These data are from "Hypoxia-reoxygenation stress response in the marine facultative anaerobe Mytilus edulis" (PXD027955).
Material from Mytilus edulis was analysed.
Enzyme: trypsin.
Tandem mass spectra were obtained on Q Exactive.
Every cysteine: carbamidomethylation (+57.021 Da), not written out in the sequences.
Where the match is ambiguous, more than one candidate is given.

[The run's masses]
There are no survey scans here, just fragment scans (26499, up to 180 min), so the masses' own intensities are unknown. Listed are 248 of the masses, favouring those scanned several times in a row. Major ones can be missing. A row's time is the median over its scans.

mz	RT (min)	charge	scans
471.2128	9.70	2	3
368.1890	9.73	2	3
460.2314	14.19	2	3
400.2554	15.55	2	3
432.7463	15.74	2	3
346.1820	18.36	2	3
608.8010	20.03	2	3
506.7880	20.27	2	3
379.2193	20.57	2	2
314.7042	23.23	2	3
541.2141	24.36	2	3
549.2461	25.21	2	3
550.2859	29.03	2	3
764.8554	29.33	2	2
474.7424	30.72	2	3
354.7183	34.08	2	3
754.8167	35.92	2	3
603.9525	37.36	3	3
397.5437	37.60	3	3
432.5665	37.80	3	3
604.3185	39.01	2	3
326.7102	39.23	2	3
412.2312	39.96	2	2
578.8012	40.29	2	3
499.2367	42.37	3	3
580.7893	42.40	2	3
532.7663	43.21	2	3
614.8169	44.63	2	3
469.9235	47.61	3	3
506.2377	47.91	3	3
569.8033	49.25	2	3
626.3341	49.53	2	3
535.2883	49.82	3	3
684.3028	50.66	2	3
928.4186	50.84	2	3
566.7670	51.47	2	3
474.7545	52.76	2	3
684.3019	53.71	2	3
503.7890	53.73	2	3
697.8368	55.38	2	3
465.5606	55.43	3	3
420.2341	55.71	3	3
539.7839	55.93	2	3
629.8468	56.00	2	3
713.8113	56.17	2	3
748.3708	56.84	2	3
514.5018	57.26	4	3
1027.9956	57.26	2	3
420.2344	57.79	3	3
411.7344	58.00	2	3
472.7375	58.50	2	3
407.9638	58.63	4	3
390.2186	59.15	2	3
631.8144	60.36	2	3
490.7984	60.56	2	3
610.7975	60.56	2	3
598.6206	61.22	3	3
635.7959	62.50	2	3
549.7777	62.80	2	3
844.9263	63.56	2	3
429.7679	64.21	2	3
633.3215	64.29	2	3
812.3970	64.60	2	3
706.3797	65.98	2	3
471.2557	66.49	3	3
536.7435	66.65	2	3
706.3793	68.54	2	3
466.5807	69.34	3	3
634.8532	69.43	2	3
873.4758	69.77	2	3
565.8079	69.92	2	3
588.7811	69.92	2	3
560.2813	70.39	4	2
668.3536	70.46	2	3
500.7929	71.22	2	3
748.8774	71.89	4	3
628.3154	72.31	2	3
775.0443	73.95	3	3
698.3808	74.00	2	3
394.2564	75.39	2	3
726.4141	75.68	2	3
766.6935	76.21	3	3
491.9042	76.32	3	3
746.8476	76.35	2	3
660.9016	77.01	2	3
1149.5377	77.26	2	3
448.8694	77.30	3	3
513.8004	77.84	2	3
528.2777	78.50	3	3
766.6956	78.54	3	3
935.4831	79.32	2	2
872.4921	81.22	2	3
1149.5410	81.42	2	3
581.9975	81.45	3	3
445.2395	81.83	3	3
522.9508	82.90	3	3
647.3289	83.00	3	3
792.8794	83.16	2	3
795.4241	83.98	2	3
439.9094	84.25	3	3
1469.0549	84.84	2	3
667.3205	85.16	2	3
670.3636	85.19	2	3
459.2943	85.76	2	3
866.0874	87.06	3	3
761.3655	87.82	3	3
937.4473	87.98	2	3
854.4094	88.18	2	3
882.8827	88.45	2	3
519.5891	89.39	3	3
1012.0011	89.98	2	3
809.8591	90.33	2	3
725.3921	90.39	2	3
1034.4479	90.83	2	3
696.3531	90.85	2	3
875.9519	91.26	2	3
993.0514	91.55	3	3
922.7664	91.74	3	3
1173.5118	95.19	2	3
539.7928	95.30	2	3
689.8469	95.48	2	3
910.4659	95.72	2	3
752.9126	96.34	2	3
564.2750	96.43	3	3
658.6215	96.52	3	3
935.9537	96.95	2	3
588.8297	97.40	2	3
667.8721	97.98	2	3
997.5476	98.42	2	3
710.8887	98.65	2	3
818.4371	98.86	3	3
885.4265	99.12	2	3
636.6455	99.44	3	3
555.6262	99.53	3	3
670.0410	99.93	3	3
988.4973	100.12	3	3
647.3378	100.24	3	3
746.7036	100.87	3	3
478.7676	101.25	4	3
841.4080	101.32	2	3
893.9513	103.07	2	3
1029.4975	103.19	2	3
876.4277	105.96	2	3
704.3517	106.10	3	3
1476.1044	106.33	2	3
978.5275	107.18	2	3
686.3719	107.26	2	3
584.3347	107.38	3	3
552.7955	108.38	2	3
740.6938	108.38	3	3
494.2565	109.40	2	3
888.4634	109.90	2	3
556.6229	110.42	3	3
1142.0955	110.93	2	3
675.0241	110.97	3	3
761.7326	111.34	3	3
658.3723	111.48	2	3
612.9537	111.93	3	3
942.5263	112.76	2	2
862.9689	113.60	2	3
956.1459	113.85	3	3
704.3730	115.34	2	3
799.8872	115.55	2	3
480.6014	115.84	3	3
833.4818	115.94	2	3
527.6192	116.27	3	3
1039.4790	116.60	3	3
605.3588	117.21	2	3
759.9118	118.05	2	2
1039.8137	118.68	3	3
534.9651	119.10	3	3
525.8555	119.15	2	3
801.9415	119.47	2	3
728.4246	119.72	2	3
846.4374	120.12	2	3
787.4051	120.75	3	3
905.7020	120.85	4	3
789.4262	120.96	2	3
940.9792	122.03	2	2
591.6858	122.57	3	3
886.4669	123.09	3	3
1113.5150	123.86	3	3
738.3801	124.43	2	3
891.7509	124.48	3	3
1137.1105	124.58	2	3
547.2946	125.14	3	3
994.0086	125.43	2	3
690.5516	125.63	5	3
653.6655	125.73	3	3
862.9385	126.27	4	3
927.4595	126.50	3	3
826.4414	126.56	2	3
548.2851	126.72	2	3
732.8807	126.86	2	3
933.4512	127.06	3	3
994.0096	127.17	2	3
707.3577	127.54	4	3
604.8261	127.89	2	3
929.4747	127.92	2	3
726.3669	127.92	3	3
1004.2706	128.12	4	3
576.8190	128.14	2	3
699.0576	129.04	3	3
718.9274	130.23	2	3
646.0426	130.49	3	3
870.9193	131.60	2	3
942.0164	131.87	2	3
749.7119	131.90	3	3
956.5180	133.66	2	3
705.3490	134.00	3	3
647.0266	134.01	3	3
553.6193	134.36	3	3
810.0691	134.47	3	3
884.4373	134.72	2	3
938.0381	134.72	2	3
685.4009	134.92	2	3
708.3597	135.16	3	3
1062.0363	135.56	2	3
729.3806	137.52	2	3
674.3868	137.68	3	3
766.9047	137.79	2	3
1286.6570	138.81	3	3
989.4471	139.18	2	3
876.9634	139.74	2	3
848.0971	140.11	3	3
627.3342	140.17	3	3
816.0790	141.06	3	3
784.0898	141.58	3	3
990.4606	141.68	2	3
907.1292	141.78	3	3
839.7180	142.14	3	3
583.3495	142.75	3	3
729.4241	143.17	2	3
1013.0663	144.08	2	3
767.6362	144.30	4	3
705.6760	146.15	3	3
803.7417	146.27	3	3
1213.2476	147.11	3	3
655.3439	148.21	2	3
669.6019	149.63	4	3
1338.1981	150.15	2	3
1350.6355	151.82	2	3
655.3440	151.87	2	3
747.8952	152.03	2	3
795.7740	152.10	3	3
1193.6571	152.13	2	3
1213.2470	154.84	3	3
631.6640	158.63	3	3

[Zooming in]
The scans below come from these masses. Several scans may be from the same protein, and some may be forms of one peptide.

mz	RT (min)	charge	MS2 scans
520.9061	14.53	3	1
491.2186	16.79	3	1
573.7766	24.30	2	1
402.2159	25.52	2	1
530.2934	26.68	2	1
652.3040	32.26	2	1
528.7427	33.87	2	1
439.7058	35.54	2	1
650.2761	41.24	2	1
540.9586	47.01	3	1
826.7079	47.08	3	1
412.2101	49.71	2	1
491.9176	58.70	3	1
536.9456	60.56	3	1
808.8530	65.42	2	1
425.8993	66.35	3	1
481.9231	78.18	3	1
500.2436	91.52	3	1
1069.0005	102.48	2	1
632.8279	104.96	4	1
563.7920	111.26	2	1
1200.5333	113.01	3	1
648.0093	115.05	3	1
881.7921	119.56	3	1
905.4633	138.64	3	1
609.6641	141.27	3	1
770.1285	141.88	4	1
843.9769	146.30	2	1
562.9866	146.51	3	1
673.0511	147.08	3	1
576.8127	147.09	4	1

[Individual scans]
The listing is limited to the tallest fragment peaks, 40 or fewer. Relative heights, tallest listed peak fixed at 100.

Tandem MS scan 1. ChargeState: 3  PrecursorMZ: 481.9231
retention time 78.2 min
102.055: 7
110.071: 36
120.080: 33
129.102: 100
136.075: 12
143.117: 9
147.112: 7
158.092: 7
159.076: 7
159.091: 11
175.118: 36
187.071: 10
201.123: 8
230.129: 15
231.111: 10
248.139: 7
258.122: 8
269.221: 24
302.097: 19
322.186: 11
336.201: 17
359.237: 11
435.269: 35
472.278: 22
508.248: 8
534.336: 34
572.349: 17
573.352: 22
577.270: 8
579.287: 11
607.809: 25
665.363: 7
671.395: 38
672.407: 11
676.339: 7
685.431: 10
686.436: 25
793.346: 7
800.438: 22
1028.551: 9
Fragment annotation: 175.118 -> y1 +R, 322.186 -> y2 +F, 435.269 -> y3 +L, 534.336 -> y4 +V, 671.395 -> y5 +H, 336.201 -> y5²⁺, 800.438 -> y6 +E, 1028.551 -> y8 +DL, 607.809 -> y10²⁺ +GE, 158.092 -> y1-NH3, 159.076 -> int GE-CO, 187.071 -> int GE, 302.097 -> int GED, 102.055 -> immonium E, 110.071 -> immonium H, 120.080 -> immonium F
Sequence: TKGEDLEHVLFR
Reliability: 99%
From: Phosphoacetylglucosamine mutase (MEDL_64208, A0A8S3VCR9)

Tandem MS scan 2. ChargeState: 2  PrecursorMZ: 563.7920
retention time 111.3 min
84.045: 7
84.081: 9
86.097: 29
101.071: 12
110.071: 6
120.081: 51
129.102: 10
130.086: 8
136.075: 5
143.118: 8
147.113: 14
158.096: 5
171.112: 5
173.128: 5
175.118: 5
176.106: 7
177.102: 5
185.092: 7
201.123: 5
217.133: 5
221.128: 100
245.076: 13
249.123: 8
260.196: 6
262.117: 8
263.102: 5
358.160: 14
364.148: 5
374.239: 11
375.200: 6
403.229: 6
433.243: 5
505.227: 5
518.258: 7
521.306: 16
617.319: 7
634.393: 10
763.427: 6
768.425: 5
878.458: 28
Fragment annotation: 147.113 -> y1 +K, 260.196 -> y2 +I, 374.239 -> y3 +N, 521.306 -> y4 +F, 634.393 -> y5 +I, 763.427 -> y6 +E, 878.458 -> y7 +D, 249.123 -> b2 +TF, 364.148 -> b3 +D, 129.102 -> y1-H2O, 130.086 -> y1-NH3, 221.128 -> a2, 245.076 -> int DE, 262.117 -> int FN, 263.102 -> int FD, 358.160 -> int DEI, 375.200 -> int IFN, 505.227 -> int FDEI, 84.045 -> immonium E-H2O, 84.081 -> immonium K-NH3, 86.097 -> immonium L/I, 120.081 -> immonium F
Sequence: TFDEIFNIK
Reliability: 99%
From: VWA7 N-terminal domain-containing protein (MEDL_55518, A0A8S3UQD6)

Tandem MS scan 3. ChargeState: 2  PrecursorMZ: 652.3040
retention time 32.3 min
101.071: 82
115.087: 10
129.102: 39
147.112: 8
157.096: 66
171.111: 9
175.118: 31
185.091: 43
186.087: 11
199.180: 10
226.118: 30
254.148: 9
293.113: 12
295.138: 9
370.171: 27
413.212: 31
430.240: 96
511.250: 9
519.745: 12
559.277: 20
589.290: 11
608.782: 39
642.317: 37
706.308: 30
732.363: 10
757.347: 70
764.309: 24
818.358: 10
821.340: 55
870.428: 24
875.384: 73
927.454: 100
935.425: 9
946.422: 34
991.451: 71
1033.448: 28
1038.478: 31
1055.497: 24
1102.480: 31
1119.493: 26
Fragment annotation: 175.118 -> y1 +R, 430.240 -> y4 +PGT, 559.277 -> y5 +E, 706.308 -> y6 +M(+15.99), 821.340 -> y7 +D, 991.451 -> y9 +GI, 1119.493 -> y10 +Q, 608.782 -> y11²⁺ +P, 185.091 -> b2 +SP, 370.171 -> b4 +QG, 413.212 -> y4-NH3, 642.317 -> y6-CH4SO, 757.347 -> y7-CH4SO, 870.428 -> y8-CH4SO, 927.454 -> y9-CH4SO, 1102.480 -> y10-NH3, 295.138 -> b3-H2O, 157.096 -> a2, 171.111 -> int GI, 186.087 -> int QG, 226.118 -> int PQ, 511.250 -> int PQGID, 101.071 -> immonium Q
Sequence: SPQGIDM(+15.99)EPGTR
Reliability: 99%
From: Phosphoacetylglucosamine mutase (MEDL_64208, A0A8S3VCR9)

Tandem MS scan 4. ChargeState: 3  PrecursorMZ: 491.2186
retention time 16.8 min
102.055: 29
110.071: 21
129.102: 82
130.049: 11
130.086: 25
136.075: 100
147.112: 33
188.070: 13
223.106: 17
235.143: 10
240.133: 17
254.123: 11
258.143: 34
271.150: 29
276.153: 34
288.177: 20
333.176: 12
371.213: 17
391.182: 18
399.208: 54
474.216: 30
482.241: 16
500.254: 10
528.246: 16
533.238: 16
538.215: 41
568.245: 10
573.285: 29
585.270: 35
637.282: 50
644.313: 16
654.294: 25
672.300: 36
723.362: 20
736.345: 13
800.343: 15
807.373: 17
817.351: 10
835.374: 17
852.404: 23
Fragment annotation: 147.112 -> y1 +K, 276.153 -> y2 +E, 391.182 -> y3 +D, 538.215 -> y4 +M(+15.99), 637.282 -> y5 +V, 800.343 -> y6 +Y, 271.150 -> b2 +RN, 399.208 -> b3 +Q, 528.246 -> b4 +E, 585.270 -> b5 +G, 672.300 -> b6 +S, 835.374 -> b7 +Y, 129.102 -> y1-H2O, 130.086 -> y1-NH3, 258.143 -> y2-H2O, 474.216 -> y4-CH4SO, 573.285 -> y5-CH4SO, 736.345 -> y6-CH4SO, 254.123 -> b2-NH3, 568.245 -> b5-NH3, 654.294 -> b6-H2O, 817.351 -> b7-H2O, 371.213 -> a3, 500.254 -> a4, 807.373 -> a7, 102.055 -> immonium E, 136.075 -> immonium Y
Sequence: RNQEGSYVM(+15.99)DEK
Reliability: 99%
From: Uncharacterized protein (MEDL_55294, A0A8S3UKD8)

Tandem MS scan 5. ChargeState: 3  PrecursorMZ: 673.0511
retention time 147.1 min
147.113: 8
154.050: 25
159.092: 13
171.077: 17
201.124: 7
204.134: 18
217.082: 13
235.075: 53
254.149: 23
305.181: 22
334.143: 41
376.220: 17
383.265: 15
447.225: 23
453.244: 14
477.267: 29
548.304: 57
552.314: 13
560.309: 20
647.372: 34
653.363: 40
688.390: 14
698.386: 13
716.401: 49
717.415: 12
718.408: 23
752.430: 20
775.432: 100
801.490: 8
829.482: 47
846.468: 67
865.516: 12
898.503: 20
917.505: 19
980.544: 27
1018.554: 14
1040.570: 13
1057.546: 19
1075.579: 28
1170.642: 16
Fragment annotation: 147.113 -> y1 +K, 204.134 -> y2 +G, 305.181 -> y3 +T, 376.220 -> y4 +A, 477.267 -> y5 +T, 548.304 -> y6 +A, 647.372 -> y7 +V, 718.408 -> y8 +A, 775.432 -> y9 +G, 846.468 -> y10 +A, 917.505 -> y11 +A, 1018.554 -> y12 +T, 1075.579 -> y13 +G, 235.075 -> b2 +SM(+15.99), 334.143 -> b3 +V, 447.225 -> b4 +L, 560.309 -> b5 +L, 716.401 -> b7 +VG, 829.482 -> b8 +I, 1170.642 -> y14-H2O, 171.077 -> b2-CH4SO, 698.386 -> b7-H2O, 801.490 -> a8, 383.265 -> int LLVG
Sequence: SM(+15.99)VLLVGILGTAAGAVATATGK
Reliability: 99%
From: Dolichyl-diphosphooligosaccharide--protein glycosyltransferase subunit STT3A (MEDL_68495, A0A8S3VH14)

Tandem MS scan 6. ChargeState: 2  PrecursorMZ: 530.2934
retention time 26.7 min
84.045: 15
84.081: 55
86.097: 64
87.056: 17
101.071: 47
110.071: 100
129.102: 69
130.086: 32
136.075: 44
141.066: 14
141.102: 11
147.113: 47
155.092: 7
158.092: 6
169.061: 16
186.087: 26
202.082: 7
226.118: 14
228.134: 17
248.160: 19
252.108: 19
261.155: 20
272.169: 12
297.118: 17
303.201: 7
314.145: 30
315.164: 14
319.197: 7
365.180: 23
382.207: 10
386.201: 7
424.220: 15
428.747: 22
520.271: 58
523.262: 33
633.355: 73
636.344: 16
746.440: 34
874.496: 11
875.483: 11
Fragment annotation: 147.113 -> y1 +K, 248.160 -> y2 +T, 319.197 -> y3 +A, 520.271 -> y5 +SN, 633.355 -> y6 +I, 746.440 -> y7 +I, 874.496 -> y8 +Q, 186.087 -> b2 +AN, 314.145 -> b3 +Q, 129.102 -> y1-H2O, 130.086 -> y1-NH3, 428.747 -> y8-H2O²⁺, 169.061 -> b2-NH3, 297.118 -> b3-NH3, 158.092 -> a2, 202.082 -> int SN, 315.164 -> int ISN, 386.201 -> int ISNA, 84.045 -> immonium Q-NH3, 84.081 -> immonium K-NH3, 86.097 -> immonium L/I, 87.056 -> immonium N, 101.071 -> immonium Q
Sequence: ANQIISNATK
Reliability: 99%
From: Phosphoacetylglucosamine mutase (MEDL_64208, A0A8S3VCR9)

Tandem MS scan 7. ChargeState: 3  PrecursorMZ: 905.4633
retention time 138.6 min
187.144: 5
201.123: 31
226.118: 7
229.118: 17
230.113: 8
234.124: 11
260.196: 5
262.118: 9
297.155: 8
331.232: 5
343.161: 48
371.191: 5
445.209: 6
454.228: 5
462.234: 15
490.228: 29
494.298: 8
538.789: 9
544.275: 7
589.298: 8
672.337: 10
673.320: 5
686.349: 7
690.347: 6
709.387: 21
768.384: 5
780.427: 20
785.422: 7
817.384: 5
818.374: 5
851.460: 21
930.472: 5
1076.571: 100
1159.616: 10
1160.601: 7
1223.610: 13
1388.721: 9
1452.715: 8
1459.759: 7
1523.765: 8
Fragment annotation: 260.196 -> y2 +LK, 331.232 -> y3 +A, 494.298 -> y4 +Y, 709.387 -> y7 +GSA, 780.427 -> y8 +A, 851.460 -> y9 +A, 1076.571 -> y11 +PQ, 538.789 -> y11²⁺, 1223.610 -> y12 +M(+15.99), 1452.715 -> y14 +TQ, 1523.765 -> y15 +A, 229.118 -> b2 +DL, 343.161 -> b3 +N, 490.228 -> b4 +F, 589.298 -> b5 +V, 690.347 -> b6 +T, 1159.616 -> y12-CH4SO, 1388.721 -> y14-CH4SO, 1459.759 -> y15-CH4SO, 672.337 -> b6-H2O, 673.320 -> b6-NH3, 785.422 -> b7-H2O, 201.123 -> a2, 462.234 -> a4, 226.118 -> int PQ, 230.113 -> int TQ, 234.124 -> int NF-CO, 262.118 -> int NF, 297.155 -> int PQA
Sequence: DLNFVTISSTLATQM(+15.99)PQAAGSAYALK
Reliability: 99%
From: 2-oxoisovalerate dehydrogenase subunit alpha (MEDL_18244, A0A8S3R720)

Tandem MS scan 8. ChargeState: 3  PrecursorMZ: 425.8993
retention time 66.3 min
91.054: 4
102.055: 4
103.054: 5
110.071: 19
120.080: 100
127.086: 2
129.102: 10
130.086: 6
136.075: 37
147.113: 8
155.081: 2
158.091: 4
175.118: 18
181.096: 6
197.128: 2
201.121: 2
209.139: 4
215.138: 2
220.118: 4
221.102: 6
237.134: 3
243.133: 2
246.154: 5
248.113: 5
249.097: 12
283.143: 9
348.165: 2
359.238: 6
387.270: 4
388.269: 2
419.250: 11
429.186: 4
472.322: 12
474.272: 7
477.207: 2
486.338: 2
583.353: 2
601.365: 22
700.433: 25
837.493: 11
Fragment annotation: 175.118 -> y1 +R, 246.154 -> y2 +A, 359.238 -> y3 +L, 472.322 -> y4 +L, 601.365 -> y5 +E, 700.433 -> y6 +V, 837.493 -> y7 +H, 419.250 -> y7²⁺, 158.091 -> y1-NH3, 583.353 -> y5-H2O, 474.272 -> y8-H2O²⁺, 283.143 -> a2, 209.139 -> int HV-CO, 215.138 -> int EL-CO, 237.134 -> int HV, 243.133 -> int EL, 429.186 -> int YQH, 102.055 -> immonium E, 110.071 -> immonium H, 120.080 -> immonium F, 136.075 -> immonium Y
Sequence: FYQHVELLAR
Reliability: 99%
From: protein-tyrosine-phosphatase (MEDL_7018, A0A8S3Q5G3)

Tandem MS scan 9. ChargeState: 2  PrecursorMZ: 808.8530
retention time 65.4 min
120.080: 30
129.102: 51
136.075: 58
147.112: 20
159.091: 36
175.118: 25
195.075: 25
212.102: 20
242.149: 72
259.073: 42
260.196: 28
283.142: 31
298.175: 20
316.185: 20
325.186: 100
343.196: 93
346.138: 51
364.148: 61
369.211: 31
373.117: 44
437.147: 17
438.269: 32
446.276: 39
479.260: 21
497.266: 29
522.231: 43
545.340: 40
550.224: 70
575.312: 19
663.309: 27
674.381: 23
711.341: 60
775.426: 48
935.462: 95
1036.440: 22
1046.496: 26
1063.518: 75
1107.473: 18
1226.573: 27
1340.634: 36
Fragment annotation: 175.118 -> y1 +R, 545.340 -> y5, 674.381 -> y6 +E, 775.426 -> y7 +T, 935.462 -> y8 +C, 1063.518 -> y9 +Q, 1226.573 -> y10 +Y, 1340.634 -> y11 +N, 1046.496 -> y9-NH3, 259.073 -> b2-H2O, 373.117 -> b3-H2O, 136.075 -> immonium Y
Sequence: EM(+15.99)NYQCTEGSLLR
Reliability: 99%
From: RHBDL1_2_3 (MEDL_54629, A0A8S3U9E9)

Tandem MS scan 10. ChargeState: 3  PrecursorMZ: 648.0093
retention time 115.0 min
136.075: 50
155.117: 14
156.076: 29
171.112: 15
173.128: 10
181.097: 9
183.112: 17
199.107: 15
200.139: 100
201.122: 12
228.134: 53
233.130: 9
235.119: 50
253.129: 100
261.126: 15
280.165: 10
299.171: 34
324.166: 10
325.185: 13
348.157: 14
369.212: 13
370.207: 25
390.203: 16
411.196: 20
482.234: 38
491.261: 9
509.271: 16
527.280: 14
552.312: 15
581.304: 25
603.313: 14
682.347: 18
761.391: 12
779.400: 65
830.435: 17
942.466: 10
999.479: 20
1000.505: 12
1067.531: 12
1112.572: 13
Fragment annotation: nothing assigned
Sequence: not identified

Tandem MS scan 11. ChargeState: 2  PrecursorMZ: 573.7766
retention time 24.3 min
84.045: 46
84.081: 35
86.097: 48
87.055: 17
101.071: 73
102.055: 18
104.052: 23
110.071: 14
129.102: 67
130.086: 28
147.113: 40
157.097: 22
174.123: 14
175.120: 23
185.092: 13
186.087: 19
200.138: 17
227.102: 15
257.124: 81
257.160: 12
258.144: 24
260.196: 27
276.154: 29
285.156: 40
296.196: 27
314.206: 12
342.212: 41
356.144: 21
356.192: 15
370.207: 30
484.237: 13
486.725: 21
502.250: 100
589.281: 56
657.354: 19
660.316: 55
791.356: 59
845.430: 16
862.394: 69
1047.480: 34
Fragment annotation: 147.113 -> y1 +K, 276.154 -> y2 +E, 502.250 -> y4 +PE, 589.281 -> y5 +S, 660.316 -> y6 +A, 791.356 -> y7 +M, 862.394 -> y8 +A, 1047.480 -> y10 +GQ, 157.097 -> b2 +VG, 285.156 -> b3 +Q, 356.192 -> b4 +A, 130.086 -> y1-NH3, 258.144 -> y2-H2O, 484.237 -> y4-H2O, 486.725 -> y9-H2O²⁺, 129.102 -> a2, 257.160 -> a3, 185.092 -> int SP, 186.087 -> int GQ, 227.102 -> int PE, 257.124 -> int GQA, 356.144 -> int PEE, 84.045 -> immonium E-H2O, 84.081 -> immonium K-NH3, 101.071 -> immonium Q, 102.055 -> immonium E, 104.052 -> immonium M
Sequence: VGQAMASPEEK
Reliability: 99%
From: Dolichyl-diphosphooligosaccharide--protein glycosyltransferase subunit STT3A (MEDL_68495, A0A8S3VH14)

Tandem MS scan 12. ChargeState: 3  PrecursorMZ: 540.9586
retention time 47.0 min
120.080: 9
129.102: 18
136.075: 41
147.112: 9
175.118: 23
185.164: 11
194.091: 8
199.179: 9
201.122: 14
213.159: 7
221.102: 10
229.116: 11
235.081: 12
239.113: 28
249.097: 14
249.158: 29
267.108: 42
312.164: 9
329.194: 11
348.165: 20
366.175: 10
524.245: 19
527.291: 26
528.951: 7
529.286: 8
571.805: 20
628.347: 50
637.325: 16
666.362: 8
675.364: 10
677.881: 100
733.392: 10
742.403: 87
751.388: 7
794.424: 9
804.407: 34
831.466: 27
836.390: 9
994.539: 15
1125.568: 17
Fragment annotation: 175.118 -> y1 +R, 329.194 -> y3 +PG, 527.291 -> y5 +PT, 571.805 -> y10²⁺, 628.347 -> y11²⁺ +I, 677.881 -> y12²⁺ +V, 742.403 -> y13²⁺ +E, 267.108 -> b2 +HE, 366.175 -> b3 +V, 312.164 -> y3-NH3, 666.362 -> y6-NH3, 794.424 -> y7-NH3, 994.539 -> y9-NH3, 1125.568 -> y10-NH3, 733.392 -> y13-H2O²⁺, 249.097 -> b2-H2O, 348.165 -> b3-H2O, 239.113 -> a2, 185.164 -> int VI-CO, 201.122 -> int SL, 213.159 -> int VI, 229.116 -> int EV
Sequence: HEVIMSLQRPTPGR
Reliability: 99%
From: VWA7 N-terminal domain-containing protein (MEDL_55518, A0A8S3UQD6)

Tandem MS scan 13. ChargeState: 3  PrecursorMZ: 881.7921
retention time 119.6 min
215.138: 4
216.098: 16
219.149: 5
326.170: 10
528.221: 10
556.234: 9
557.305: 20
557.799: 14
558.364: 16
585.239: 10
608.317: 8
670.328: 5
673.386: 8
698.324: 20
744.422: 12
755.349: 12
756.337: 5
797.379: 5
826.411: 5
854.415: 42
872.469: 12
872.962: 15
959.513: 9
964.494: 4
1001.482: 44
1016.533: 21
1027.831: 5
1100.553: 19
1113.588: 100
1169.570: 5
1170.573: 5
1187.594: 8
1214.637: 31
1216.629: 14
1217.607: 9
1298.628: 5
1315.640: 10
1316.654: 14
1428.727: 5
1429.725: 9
Fragment annotation: 558.364 -> y5, 673.386 -> y6 +D, 744.422 -> y7 +A, 959.513 -> y9 +SQ, 1016.533 -> y10 +G, 1113.588 -> y11 +P, 557.305 -> y11²⁺, 1214.637 -> y12 +T, 528.221 -> b5, 585.239 -> b6 +G, 698.324 -> b7 +I, 755.349 -> b8 +G, 854.415 -> b9 +V, 1001.482 -> b10 +F, 1100.553 -> b11 +V, 1187.594 -> b12 +S, 1315.640 -> b13 +Q, 1428.727 -> b14 +I, 964.494 -> y19-NH3²⁺, 1169.570 -> b12-H2O, 1298.628 -> b13-NH3, 670.328 -> a7, 215.138 -> int IT, 216.098 -> int SQ, 556.234 -> int PGSQAD, 1170.573 -> b12-H2O+i, 1316.654 -> b13+i, 1429.725 -> b14+i
Sequence: GGFEHGIGVFVSQITPGSQADLQGLK as its M+1 isotope
Reliability: 99%
From: USH1C (MEDL_51207, A0A8S3TXQ9)

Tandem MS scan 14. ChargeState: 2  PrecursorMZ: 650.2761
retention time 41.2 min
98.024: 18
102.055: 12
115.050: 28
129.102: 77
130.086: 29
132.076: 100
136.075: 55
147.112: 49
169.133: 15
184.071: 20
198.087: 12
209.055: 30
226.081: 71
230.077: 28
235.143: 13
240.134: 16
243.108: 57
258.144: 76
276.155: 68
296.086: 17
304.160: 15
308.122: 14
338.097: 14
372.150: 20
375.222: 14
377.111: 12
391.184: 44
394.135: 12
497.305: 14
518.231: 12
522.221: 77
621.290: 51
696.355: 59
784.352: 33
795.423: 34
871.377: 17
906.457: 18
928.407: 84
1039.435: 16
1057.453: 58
Relative to scan 4, the neutral mass is about 172.10 Da lighter. Shared peaks include scan 4's y1, y2 and y3.
Fragment annotation: 147.112 -> y1 +K, 276.155 -> y2 +E, 391.184 -> y3 +D, 522.221 -> y4 +M, 621.290 -> y5 +V, 784.352 -> y6 +Y, 871.377 -> y7 +S, 928.407 -> y8 +G, 1057.453 -> y9 +E, 243.108 -> b2 +NQ, 372.150 -> b3 +E, 129.102 -> y1-H2O, 130.086 -> y1-NH3, 258.144 -> y2-H2O, 1039.435 -> y9-H2O, 226.081 -> b2-NH3, 308.122 -> int GSY, 102.055 -> immonium E, 136.075 -> immonium Y
Sequence: NQEGSYVMDEK
Reliability: 99%
From: Uncharacterized protein (MEDL_55294, A0A8S3UKD8)

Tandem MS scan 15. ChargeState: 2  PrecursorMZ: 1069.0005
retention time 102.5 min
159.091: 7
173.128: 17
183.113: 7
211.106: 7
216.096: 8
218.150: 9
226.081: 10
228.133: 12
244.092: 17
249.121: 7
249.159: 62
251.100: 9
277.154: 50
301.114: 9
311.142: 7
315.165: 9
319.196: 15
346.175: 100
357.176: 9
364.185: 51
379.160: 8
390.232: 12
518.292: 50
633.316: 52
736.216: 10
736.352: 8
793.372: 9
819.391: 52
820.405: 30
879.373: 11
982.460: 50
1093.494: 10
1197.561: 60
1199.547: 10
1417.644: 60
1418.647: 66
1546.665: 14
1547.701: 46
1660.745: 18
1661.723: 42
Fragment annotation: 218.150 -> y2 +AK, 319.196 -> y3 +T, 390.232 -> y4 +A, 518.292 -> y5 +Q, 633.316 -> y6 +D, 819.391 -> y7 +W, 982.460 -> y8 +Y, 1197.561 -> y10 +SQ, 1417.644 -> y12 +GY, 1546.665 -> y13 +E, 1660.745 -> y14 +N, 277.154 -> b2 +IY, 364.185 -> b3 +S, 1093.494 -> y9-NH3, 346.175 -> b3-H2O, 249.159 -> a2, 216.096 -> int SQ, 226.081 -> int NE-H2O, 228.133 -> int IN, 244.092 -> int NE, 251.100 -> int YS, 301.114 -> int NEG, 315.165 -> int SIN, 357.176 -> int INE, 379.160 -> int YSQ, 159.091 -> immonium W, 1418.647 -> y12+i
Sequence: IYSINEGYSQYWDQATAK
Reliability: 99%
From: Fructose-1,6-bisphosphatase isozyme 2 (MEDL_37181, A0A8S3SR05)

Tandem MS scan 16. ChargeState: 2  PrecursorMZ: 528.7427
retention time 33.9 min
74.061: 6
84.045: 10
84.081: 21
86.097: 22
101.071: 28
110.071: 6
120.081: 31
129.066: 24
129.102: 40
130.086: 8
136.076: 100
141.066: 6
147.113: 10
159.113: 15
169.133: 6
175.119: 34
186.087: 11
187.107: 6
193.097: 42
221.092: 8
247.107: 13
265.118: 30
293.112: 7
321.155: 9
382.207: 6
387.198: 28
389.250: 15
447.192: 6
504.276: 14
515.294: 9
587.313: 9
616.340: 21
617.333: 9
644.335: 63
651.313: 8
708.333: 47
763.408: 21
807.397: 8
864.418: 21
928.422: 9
Fragment annotation: 175.119 -> y1 +R, 389.250 -> y3 +TI, 504.276 -> y4 +D, 651.313 -> y5 +M(+15.99), 708.333 -> y6 +G, 928.422 -> y8 +GY, 129.066 -> b2 +GA, 186.087 -> b3 +G, 587.313 -> y5-CH4SO, 644.335 -> y6-CH4SO, 807.397 -> y7-CH4SO, 864.418 -> y8-CH4SO, 101.071 -> a2, 74.061 -> immonium T, 86.097 -> immonium L/I, 136.076 -> immonium Y
Sequence: GAGYGM(+15.99)DTIR
Reliability: 99%
From: 2-oxoisovalerate dehydrogenase subunit alpha (MEDL_18244, A0A8S3R720)

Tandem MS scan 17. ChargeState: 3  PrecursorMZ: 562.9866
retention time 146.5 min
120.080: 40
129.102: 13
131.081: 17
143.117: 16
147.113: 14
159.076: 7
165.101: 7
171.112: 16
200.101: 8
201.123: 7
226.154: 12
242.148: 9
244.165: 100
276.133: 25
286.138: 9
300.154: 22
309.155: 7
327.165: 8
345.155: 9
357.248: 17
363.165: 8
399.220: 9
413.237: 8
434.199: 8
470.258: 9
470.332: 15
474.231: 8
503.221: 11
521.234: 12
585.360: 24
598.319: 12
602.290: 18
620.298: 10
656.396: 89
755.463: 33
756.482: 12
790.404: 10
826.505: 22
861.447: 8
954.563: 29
Fragment annotation: 147.113 -> y1 +K, 244.165 -> y2 +P, 357.248 -> y3 +L, 470.332 -> y4 +I, 585.360 -> y5 +D, 656.396 -> y6 +A, 755.463 -> y7 +V, 826.505 -> y8 +A, 954.563 -> y10 +GA, 159.076 -> b2 +SA, 434.199 -> b4 +FQ, 521.234 -> b5 +S, 620.298 -> b6 +V, 790.404 -> b8 +IG, 861.447 -> b9 +A, 129.102 -> y1-H2O, 226.154 -> y2-H2O, 503.221 -> b5-H2O, 602.290 -> b6-H2O, 131.081 -> a2, 143.117 -> int IG-CO, 171.112 -> int IG, 200.101 -> int GAA, 242.148 -> int IGA, 276.133 -> int FQ, 286.138 -> int VAD, 300.154 -> int ADI, 345.155 -> int FQS-H2O, 363.165 -> int FQS, 399.220 -> int VADI, 413.237 -> int ADIL, 120.080 -> immonium F
Sequence: SAFQSVIGAAVADILPK
Reliability: 99%
From: RHBDL1_2_3 (MEDL_54629, A0A8S3U9E9)

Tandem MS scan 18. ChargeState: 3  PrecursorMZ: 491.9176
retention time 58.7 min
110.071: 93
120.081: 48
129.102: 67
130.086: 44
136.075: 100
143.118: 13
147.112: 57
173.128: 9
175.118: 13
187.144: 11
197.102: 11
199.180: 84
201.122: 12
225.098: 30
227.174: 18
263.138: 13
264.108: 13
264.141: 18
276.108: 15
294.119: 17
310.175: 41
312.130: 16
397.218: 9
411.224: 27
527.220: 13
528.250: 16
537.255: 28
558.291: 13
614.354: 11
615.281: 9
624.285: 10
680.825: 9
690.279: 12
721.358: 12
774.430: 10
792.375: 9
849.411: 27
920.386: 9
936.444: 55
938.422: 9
Fragment annotation: 147.112 -> y1 +K, 310.175 -> y2 +Y, 411.224 -> y3 +T, 558.291 -> y4 +F, 721.358 -> y5 +Y, 849.411 -> y7 +GA, 936.444 -> y8 +S, 537.255 -> y9²⁺ +H, 624.285 -> y11²⁺ +SS, 680.825 -> y12²⁺ +L, 227.174 -> b2 +LL, 129.102 -> y1-H2O, 130.086 -> y1-NH3, 528.250 -> y9-H2O²⁺, 615.281 -> y11-H2O²⁺, 199.180 -> a2, 173.128 -> int LS-CO, 197.102 -> int SH-CO, 201.122 -> int LS, 225.098 -> int SH, 294.119 -> int SSH-H2O, 312.130 -> int SSH, 110.071 -> immonium H, 120.081 -> immonium F, 136.075 -> immonium Y
Sequence: LLSSHSGAYFTYK
Reliability: 99%
From: Uncharacterized protein (MEDL_55294, A0A8S3UKD8)

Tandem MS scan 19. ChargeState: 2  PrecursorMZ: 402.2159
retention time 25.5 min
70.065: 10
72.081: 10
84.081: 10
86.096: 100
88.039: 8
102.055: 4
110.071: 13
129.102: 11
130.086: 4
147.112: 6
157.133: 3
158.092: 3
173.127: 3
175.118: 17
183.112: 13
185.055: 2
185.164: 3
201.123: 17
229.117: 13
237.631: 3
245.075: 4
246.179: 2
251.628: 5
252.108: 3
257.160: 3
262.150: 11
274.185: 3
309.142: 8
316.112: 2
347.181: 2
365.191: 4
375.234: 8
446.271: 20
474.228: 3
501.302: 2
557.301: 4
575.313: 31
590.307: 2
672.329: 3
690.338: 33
Fragment annotation: 175.118 -> y1 +R, 274.185 -> y2 +V, 375.234 -> y3 +T, 446.271 -> y4 +A, 575.313 -> y5 +E, 690.338 -> y6 +D, 229.117 -> b2 +LD, 158.092 -> y1-NH3, 257.160 -> y2-NH3, 557.301 -> y5-H2O, 672.329 -> y6-H2O, 201.123 -> a2, 245.075 -> int DE, 316.112 -> int DEA, 72.081 -> immonium V, 86.096 -> immonium L/I, 88.039 -> immonium D, 102.055 -> immonium E
Sequence: LDEATVR
Reliability: 99%
From: 2-oxoisovalerate dehydrogenase subunit alpha (MEDL_18244, A0A8S3R720)

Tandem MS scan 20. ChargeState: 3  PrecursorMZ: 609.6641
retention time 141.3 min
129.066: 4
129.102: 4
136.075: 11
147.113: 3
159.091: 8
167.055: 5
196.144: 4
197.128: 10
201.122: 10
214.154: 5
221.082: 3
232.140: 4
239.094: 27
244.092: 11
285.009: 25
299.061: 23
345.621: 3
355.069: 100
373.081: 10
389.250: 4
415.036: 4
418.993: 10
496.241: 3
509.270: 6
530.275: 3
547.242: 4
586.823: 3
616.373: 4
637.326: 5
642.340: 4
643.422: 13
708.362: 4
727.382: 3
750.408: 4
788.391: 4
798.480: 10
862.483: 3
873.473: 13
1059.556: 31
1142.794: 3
Fragment annotation: 147.113 -> y1 +K, 643.422 -> y6, 873.473 -> y8 +DD, 1059.556 -> y9 +W, 530.275 -> y9²⁺, 586.823 -> y10²⁺ +I, 708.362 -> y12²⁺ +DQ, 727.382 -> b12²⁺, 129.102 -> y1-H2O, 642.340 -> y11-NH3²⁺, 509.270 -> b5-H2O, 637.326 -> b6-H2O, 750.408 -> b7-H2O, 214.154 -> a2, 159.091 -> immonium W
Sequence: QIGLDQIWDDLRGGIK
Reliability: 90%
From: Cullin-1 (MEDL_38911, A0A8S3SWJ6)

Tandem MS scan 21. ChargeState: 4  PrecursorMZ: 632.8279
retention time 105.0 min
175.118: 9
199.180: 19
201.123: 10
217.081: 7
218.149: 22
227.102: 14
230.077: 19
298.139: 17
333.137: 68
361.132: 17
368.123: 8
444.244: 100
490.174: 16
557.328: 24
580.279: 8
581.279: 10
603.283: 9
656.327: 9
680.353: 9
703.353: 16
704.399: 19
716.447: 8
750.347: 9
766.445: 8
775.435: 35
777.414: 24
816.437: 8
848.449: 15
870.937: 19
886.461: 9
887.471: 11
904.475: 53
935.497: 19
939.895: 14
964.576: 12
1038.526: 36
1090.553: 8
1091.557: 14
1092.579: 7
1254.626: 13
Fragment annotation: 680.353 -> y5, 777.414 -> y6 +P, 848.449 -> y7 +A, 1091.557 -> y9 +DK, 1254.626 -> y10 +Y, 870.937 -> y15²⁺, 217.081 -> b2 +TD, 1090.553 -> y20-H2O²⁺, 656.327 -> b7-H2O
Sequence: TDLSSLGISANTLYDKAPEEFKK as its M+1 isotope
Reliability: 90%
From: ALG1 (MEDL_28205, A0A8S3S1B6)

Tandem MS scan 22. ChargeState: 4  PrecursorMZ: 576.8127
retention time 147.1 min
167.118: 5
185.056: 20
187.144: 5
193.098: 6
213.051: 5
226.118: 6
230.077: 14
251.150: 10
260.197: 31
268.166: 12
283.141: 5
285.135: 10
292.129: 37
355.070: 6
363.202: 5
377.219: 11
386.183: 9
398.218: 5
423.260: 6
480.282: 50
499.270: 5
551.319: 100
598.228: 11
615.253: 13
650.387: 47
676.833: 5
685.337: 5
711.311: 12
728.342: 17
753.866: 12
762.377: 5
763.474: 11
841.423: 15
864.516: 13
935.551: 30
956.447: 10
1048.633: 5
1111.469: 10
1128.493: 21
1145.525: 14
Fragment annotation: 260.197 -> y2 +LK, 423.260 -> y3 +Y, 480.282 -> y4 +G, 551.319 -> y5 +A, 650.387 -> y6 +V, 763.474 -> y7 +L, 864.516 -> y8 +T, 935.551 -> y9 +A, 1048.633 -> y10 +I, 230.077 -> b2 +DN, 615.253 -> b5 +TFH, 728.342 -> b6 +L, 841.423 -> b7 +L, 956.447 -> b8 +D, 1128.493 -> b10 +GD, 685.337 -> b12²⁺ +KI, 213.051 -> b2-NH3, 598.228 -> b5-NH3, 711.311 -> b6-NH3, 1111.469 -> b10-NH3, 676.833 -> b12-NH3²⁺, 762.377 -> b14-H2O²⁺, 251.150 -> int HL, 285.135 -> int FH, 292.129 -> int AGY, 386.183 -> int TFH, 398.218 -> int FHL, 499.270 -> int TFHL
Sequence: DNTFHLLDGDKIATLVAGYLK
Reliability: 99%
From: Phosphoacetylglucosamine mutase (MEDL_64208, A0A8S3VCR9)

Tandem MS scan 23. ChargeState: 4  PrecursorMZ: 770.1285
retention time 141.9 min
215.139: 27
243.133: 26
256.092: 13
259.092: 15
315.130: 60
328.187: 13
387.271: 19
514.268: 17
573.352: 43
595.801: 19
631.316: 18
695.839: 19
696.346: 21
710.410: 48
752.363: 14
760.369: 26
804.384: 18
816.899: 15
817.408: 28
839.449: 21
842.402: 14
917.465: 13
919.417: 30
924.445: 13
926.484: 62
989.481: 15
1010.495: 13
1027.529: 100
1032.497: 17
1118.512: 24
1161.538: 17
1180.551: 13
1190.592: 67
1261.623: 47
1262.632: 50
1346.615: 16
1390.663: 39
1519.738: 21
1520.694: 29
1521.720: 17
Fragment annotation: 387.271 -> y3 +LVR, 573.352 -> y4 +W, 710.410 -> y5 +H, 839.449 -> y6 +E, 926.484 -> y7 +S, 1027.529 -> y8 +T, 514.268 -> y8²⁺, 1190.592 -> y9 +Y, 595.801 -> y9²⁺, 1261.623 -> y10 +A, 631.316 -> y10²⁺, 1390.663 -> y11 +E, 695.839 -> y11²⁺, 1519.738 -> y12 +E, 760.369 -> y12²⁺, 816.899 -> y13²⁺ +L, 315.130 -> b3 +NAE, 842.402 -> b8, 989.481 -> b9 +F, 1118.512 -> b10 +E, 1346.615 -> b12 +LD, 1010.495 -> y8-NH3, 215.139 -> int EI-CO, 243.133 -> int EI, 259.092 -> int EE, 328.187 -> int LDV, 696.346 -> y11²⁺+i, 817.408 -> y13²⁺+i, 1262.632 -> y10+i
Sequence: NAEIGNKDFELDVLEEAYTSEHWLVR
Reliability: 99%
From: Dolichyl-diphosphooligosaccharide--protein glycosyltransferase subunit STT3A (MEDL_68495, A0A8S3VH14)

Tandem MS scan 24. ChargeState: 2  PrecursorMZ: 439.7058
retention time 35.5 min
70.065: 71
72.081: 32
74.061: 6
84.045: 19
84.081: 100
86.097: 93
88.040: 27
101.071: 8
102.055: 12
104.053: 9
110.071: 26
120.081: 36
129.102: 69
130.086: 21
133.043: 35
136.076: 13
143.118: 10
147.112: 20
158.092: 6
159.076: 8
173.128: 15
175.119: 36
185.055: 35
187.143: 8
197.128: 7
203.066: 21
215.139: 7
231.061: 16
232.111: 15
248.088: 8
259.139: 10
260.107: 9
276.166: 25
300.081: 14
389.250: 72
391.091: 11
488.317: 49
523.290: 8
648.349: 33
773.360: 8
Fragment annotation: 175.119 -> y1 +R, 276.166 -> y2 +T, 389.250 -> y3 +I, 488.317 -> y4 +V, 648.349 -> y5 +C, 231.061 -> b2 +DD, 391.091 -> b3 +C, 158.092 -> y1-NH3, 259.139 -> y2-NH3, 88.040 -> a1, 203.066 -> a2, 187.143 -> int IT-CO, 197.128 -> int IT-H2O, 215.139 -> int IT, 232.111 -> int CV-CO, 260.107 -> int CV, 72.081 -> immonium V, 74.061 -> immonium T, 86.097 -> immonium L/I, 133.043 -> immonium C(cam)
Sequence: DDCVITR
Reliability: 99%
From: LMBRD1 (MEDL_8687, A0A8S3QA04)

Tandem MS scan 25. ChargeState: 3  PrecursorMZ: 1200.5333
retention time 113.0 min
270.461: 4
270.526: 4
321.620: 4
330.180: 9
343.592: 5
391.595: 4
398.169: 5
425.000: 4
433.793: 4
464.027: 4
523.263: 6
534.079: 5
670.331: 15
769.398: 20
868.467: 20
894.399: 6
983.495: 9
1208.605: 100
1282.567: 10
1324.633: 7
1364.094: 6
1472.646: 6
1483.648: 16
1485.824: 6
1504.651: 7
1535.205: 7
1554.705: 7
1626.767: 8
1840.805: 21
Fragment annotation: 523.263 -> y4, 670.331 -> y5 +F, 769.398 -> y6 +V, 868.467 -> y7 +V, 983.495 -> y8 +D, 1208.605 -> y10 +PQ, 1483.648 -> y12 +CD, 1554.705 -> y13 +A, 1840.805 -> y17, 1282.567 -> y24²⁺, 1364.094 -> y25²⁺ +Y, 330.180 -> b3-H2O, 398.169 -> int SFY
Sequence: ISFYM(+15.99)TNYGEEGTHIGSAAACDPQDVVFGQYR
Reliability: 90%
From: 2-oxoisovalerate dehydrogenase subunit alpha (MEDL_18244, A0A8S3R720)

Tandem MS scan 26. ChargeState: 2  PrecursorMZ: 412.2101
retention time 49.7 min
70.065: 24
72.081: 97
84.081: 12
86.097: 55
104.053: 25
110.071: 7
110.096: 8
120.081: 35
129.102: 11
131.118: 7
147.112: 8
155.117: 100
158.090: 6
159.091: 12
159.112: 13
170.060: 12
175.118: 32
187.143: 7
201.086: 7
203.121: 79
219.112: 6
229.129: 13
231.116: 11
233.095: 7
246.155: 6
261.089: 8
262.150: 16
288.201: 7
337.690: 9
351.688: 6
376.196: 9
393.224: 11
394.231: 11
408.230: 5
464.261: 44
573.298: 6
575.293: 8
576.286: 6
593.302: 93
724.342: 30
Fragment annotation: 175.118 -> y1 +R, 246.155 -> y2 +A, 393.224 -> y3 +F, 464.261 -> y4 +A, 593.302 -> y5 +E, 724.342 -> y6 +M, 231.116 -> b2 +VM, 158.090 -> y1-NH3, 229.129 -> y2-NH3, 376.196 -> y3-NH3, 575.293 -> y5-H2O, 203.121 -> a2, 201.086 -> int EA, 219.112 -> int AF, 233.095 -> int ME-CO, 261.089 -> int ME, 72.081 -> immonium V, 104.053 -> immonium M, 120.081 -> immonium F
Sequence: VMEAFAR
Reliability: 99%
From: 2-oxoisovalerate dehydrogenase subunit alpha (MEDL_18244, A0A8S3R720)

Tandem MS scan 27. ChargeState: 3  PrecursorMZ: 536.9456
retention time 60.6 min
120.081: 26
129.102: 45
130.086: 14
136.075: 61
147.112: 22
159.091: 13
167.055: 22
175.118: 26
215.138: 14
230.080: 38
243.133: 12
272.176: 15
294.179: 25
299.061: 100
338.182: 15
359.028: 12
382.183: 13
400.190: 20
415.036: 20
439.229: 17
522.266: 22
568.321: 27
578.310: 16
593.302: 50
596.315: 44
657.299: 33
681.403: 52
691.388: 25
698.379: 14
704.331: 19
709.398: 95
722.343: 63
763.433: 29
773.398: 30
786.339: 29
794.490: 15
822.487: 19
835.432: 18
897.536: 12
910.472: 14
Fragment annotation: 175.118 -> y1 +R, 338.182 -> y2 +Y, 439.229 -> y3 +T, 657.299 -> y5 +AM(+15.99), 786.339 -> y6 +E, 400.190 -> b3 +ENR, 596.315 -> b5 +PV, 709.398 -> b6 +L, 822.487 -> b7 +I, 522.266 -> y4-CH4SO, 593.302 -> y5-CH4SO, 722.343 -> y6-CH4SO, 835.432 -> y7-CH4SO, 382.183 -> b3-H2O, 691.388 -> b6-H2O, 568.321 -> a5, 681.403 -> a6, 794.490 -> a7, 136.075 -> immonium Y
Sequence: ENRPVLIEAM(+15.99)TYR as its M+1 isotope
Reliability: 99%
From: 2-oxoisovalerate dehydrogenase subunit alpha (MEDL_18244, A0A8S3R720)

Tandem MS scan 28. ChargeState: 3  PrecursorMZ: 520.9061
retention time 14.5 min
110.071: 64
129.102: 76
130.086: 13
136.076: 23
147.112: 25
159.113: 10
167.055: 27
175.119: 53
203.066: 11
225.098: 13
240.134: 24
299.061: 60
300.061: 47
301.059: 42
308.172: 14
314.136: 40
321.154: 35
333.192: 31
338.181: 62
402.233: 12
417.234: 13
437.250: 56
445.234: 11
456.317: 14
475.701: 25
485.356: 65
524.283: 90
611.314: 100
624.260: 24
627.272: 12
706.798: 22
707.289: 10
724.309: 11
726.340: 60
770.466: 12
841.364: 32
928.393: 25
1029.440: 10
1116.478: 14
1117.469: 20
Fragment annotation: 175.119 -> y1 +R, 338.181 -> y2 +Y, 437.250 -> y3 +V, 524.283 -> y4 +S, 611.314 -> y5 +S, 726.340 -> y6 +D, 841.364 -> y7 +D, 928.393 -> y8 +S, 1029.440 -> y9 +T, 1116.478 -> y10 +S, 627.272 -> y11²⁺ +H, 724.309 -> y13²⁺ +GH, 308.172 -> b3 +IGH, 445.234 -> b4 +H, 475.701 -> b9²⁺, 321.154 -> y2-NH3, 417.234 -> a4, 203.066 -> int SD, 225.098 -> int HS, 110.071 -> immonium H, 136.076 -> immonium Y
Sequence: IGHHSTSDDSSVYR
Reliability: 99%
From: 2-oxoisovalerate dehydrogenase subunit alpha (MEDL_18244, A0A8S3R720)

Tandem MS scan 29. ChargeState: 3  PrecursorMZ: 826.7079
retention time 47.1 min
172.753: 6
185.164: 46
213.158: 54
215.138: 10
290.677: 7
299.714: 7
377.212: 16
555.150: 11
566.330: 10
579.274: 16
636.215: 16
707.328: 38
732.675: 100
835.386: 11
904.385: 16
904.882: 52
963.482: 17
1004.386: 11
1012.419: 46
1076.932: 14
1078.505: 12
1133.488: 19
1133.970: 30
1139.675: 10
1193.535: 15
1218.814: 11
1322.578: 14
Fragment annotation: 377.212 -> y3 +TTR, 579.274 -> y5 +SD, 707.328 -> y6 +Q, 835.386 -> y7 +Q, 963.482 -> y8 +K, 1078.505 -> y9 +D, 1193.535 -> y10 +D, 1322.578 -> y11 +E, 904.385 -> y16²⁺, 1012.419 -> y18²⁺ +SE, 1076.932 -> y19²⁺ +E, 1133.488 -> y20²⁺ +I, 213.158 -> b2 +LV, 185.164 -> a2
Sequence: LVIESEGGNQEEDDKQQSDTTR
Reliability: 99%
From: Uncharacterized protein (MEDL_55294, A0A8S3UKD8)

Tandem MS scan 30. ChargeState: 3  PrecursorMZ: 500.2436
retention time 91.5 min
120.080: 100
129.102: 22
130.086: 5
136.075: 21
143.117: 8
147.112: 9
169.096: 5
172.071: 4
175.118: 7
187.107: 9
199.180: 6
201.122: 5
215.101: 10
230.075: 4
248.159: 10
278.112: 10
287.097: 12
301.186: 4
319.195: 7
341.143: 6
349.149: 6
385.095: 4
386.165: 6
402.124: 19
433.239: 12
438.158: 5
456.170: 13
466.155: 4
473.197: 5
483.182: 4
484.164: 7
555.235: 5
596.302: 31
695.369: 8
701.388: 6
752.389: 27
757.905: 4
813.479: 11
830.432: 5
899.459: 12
Fragment annotation: 147.112 -> y1 +K, 248.159 -> y2 +T, 319.195 -> y3 +A, 433.239 -> y4 +N, 596.302 -> y5 +Y, 695.369 -> y6 +V, 752.389 -> y7 +G, 899.459 -> y8 +F, 215.101 -> b2 +VD, 386.165 -> b4 +GN, 129.102 -> y1-H2O, 130.086 -> y1-NH3, 301.186 -> y3-H2O, 483.182 -> b5-H2O, 484.164 -> b5-NH3, 187.107 -> a2, 172.071 -> int GN, 230.075 -> int ND, 278.112 -> int YN, 287.097 -> int DGN, 349.149 -> int YNA, 402.124 -> int DGND, 120.080 -> immonium F, 136.075 -> immonium Y
Sequence: VDGNDVFGVYNATK
Reliability: 99%
From: 2-oxoisovalerate dehydrogenase subunit alpha (MEDL_18244, A0A8S3R720)

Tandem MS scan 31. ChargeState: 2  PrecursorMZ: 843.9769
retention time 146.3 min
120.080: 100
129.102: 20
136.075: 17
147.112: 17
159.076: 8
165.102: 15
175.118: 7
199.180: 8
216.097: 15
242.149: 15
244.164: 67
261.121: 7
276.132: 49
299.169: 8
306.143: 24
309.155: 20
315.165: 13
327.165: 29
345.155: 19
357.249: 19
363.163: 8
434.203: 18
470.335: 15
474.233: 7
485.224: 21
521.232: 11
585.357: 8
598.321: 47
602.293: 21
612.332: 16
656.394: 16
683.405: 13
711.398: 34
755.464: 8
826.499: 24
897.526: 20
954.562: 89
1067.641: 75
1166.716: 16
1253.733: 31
The same neutral mass as scan 17, at another charge and at about the same time. The peaks in common include scan 17's y2, y3, y4, y5, y6, y7, y8 and y10.
Fragment annotation: 147.112 -> y1 +K, 244.164 -> y2 +P, 357.249 -> y3 +L, 470.335 -> y4 +I, 585.357 -> y5 +D, 656.394 -> y6 +A, 755.464 -> y7 +V, 826.499 -> y8 +A, 897.526 -> y9 +A, 954.562 -> y10 +G, 1067.641 -> y11 +I, 1166.716 -> y12 +V, 1253.733 -> y13 +S, 159.076 -> b2 +SA, 306.143 -> b3 +F, 434.203 -> b4 +Q, 521.232 -> b5 +S, 129.102 -> y1-H2O, 602.293 -> b6-H2O, 216.097 -> int QS, 242.149 -> int IGA, 276.132 -> int FQ, 299.169 -> int GAAV, 315.165 -> int QSV, 345.155 -> int FQS-H2O, 363.163 -> int FQS, 120.080 -> immonium F
Sequence: SAFQSVIGAAVADILPK
Reliability: 99%
From: RHBDL1_2_3 (MEDL_54629, A0A8S3U9E9)

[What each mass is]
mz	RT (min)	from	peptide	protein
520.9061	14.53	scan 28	IGHHSTSDDSSVYR	2-oxoisovalerate dehydrogenase subunit alpha (A0A8S3R720)
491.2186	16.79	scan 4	RNQEGSYVM(+15.99)DEK	Uncharacterized protein (A0A8S3UKD8)
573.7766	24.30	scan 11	VGQAMASPEEK	Dolichyl-diphosphooligosaccharide--protein glycosyltransferase subunit STT3A (A0A8S3VH14)
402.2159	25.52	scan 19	LDEATVR	2-oxoisovalerate dehydrogenase subunit alpha (A0A8S3R720)
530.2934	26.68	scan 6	ANQIISNATK	Phosphoacetylglucosamine mutase (A0A8S3VCR9)
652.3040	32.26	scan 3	SPQGIDM(+15.99)EPGTR	Phosphoacetylglucosamine mutase (A0A8S3VCR9)
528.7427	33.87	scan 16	GAGYGM(+15.99)DTIR	2-oxoisovalerate dehydrogenase subunit alpha (A0A8S3R720)
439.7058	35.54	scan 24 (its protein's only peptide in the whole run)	DDCVITR	LMBRD1 (A0A8S3QA04) (rests on one peptide)
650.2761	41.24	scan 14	NQEGSYVMDEK	Uncharacterized protein (A0A8S3UKD8)
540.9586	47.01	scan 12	HEVIMSLQRPTPGR	VWA7 N-terminal domain-containing protein (A0A8S3UQD6)
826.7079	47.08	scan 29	LVIESEGGNQEEDDKQQSDTTR	Uncharacterized protein (A0A8S3UKD8)
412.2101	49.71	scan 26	VMEAFAR	2-oxoisovalerate dehydrogenase subunit alpha (A0A8S3R720)
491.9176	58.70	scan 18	LLSSHSGAYFTYK	Uncharacterized protein (A0A8S3UKD8)
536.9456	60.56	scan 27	ENRPVLIEAM(+15.99)TYR as its M+1 isotope	2-oxoisovalerate dehydrogenase subunit alpha (A0A8S3R720)
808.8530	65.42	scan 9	EM(+15.99)NYQCTEGSLLR	RHBDL1_2_3 (A0A8S3U9E9)
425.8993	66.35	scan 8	FYQHVELLAR	protein-tyrosine-phosphatase (A0A8S3Q5G3)
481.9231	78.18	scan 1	TKGEDLEHVLFR	Phosphoacetylglucosamine mutase (A0A8S3VCR9)
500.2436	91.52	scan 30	VDGNDVFGVYNATK	2-oxoisovalerate dehydrogenase subunit alpha (A0A8S3R720)
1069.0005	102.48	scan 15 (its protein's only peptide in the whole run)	IYSINEGYSQYWDQATAK	Fructose-1,6-bisphosphatase isozyme 2 (A0A8S3SR05) (rests on one peptide)
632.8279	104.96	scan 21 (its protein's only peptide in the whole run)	TDLSSLGISANTLYDKAPEEFKK as its M+1 isotope	ALG1 (A0A8S3S1B6) (rests on one peptide)
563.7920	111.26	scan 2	TFDEIFNIK	VWA7 N-terminal domain-containing protein (A0A8S3UQD6)
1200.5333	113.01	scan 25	ISFYM(+15.99)TNYGEEGTHIGSAAACDPQDVVFGQYR	2-oxoisovalerate dehydrogenase subunit alpha (A0A8S3R720)
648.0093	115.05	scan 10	no label	-
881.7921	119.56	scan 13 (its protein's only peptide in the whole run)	GGFEHGIGVFVSQITPGSQADLQGLK as its M+1 isotope	USH1C (A0A8S3TXQ9) (rests on one peptide)
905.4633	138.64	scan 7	DLNFVTISSTLATQM(+15.99)PQAAGSAYALK	2-oxoisovalerate dehydrogenase subunit alpha (A0A8S3R720)
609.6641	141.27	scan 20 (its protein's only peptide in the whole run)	QIGLDQIWDDLRGGIK	Cullin-1 (A0A8S3SWJ6) (rests on one peptide)
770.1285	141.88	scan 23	NAEIGNKDFELDVLEEAYTSEHWLVR	Dolichyl-diphosphooligosaccharide--protein glycosyltransferase subunit STT3A (A0A8S3VH14)
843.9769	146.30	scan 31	SAFQSVIGAAVADILPK	RHBDL1_2_3 (A0A8S3U9E9)
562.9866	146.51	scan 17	SAFQSVIGAAVADILPK	RHBDL1_2_3 (A0A8S3U9E9)
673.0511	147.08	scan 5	SM(+15.99)VLLVGILGTAAGAVATATGK	Dolichyl-diphosphooligosaccharide--protein glycosyltransferase subunit STT3A (A0A8S3VH14)
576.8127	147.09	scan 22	DNTFHLLDGDKIATLVAGYLK	Phosphoacetylglucosamine mutase (A0A8S3VCR9)

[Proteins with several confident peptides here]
- Scans 1, 3, 6 and 22: 4 peptides of Phosphoacetylglucosamine mutase (MEDL_64208, A0A8S3VCR9). These scans cover residues 82-93, 310-321, 340-360 and 433-442 of its 591 residues.
- Scans 2 and 12: 2 peptides of VWA7 N-terminal domain-containing protein (MEDL_55518, A0A8S3UQD6). These scans cover residues 107-115 and 239-252 of its 672 residues.
- Scans 4, 14, 18 and 29: 4 peptides of Uncharacterized protein (MEDL_55294, A0A8S3UKD8). These scans cover residues 453-465, 710-721 and 758-779 of its 918 residues.
- Scans 5, 11 and 23: 3 peptides of Dolichyl-diphosphooligosaccharide--protein glycosyltransferase subunit STT3A (MEDL_68495, A0A8S3VH14). These scans cover residues 701-722, 953-963 and 1063-1088 of its 1100 residues.
- Scans 7, 16, 19, 25, 26, 27, 28 and 30: 8 peptides of 2-oxoisovalerate dehydrogenase subunit alpha (MEDL_18244, A0A8S3R720). These scans cover residues 80-86, 111-142, 182-207, 271-294, 303-329 and 372-378 of its 429 residues.
- Scans 9, 17 and 31: 2 peptides of RHBDL1_2_3 (MEDL_54629, A0A8S3U9E9). These scans cover residues 276-292 and 445-457 of its 561 residues.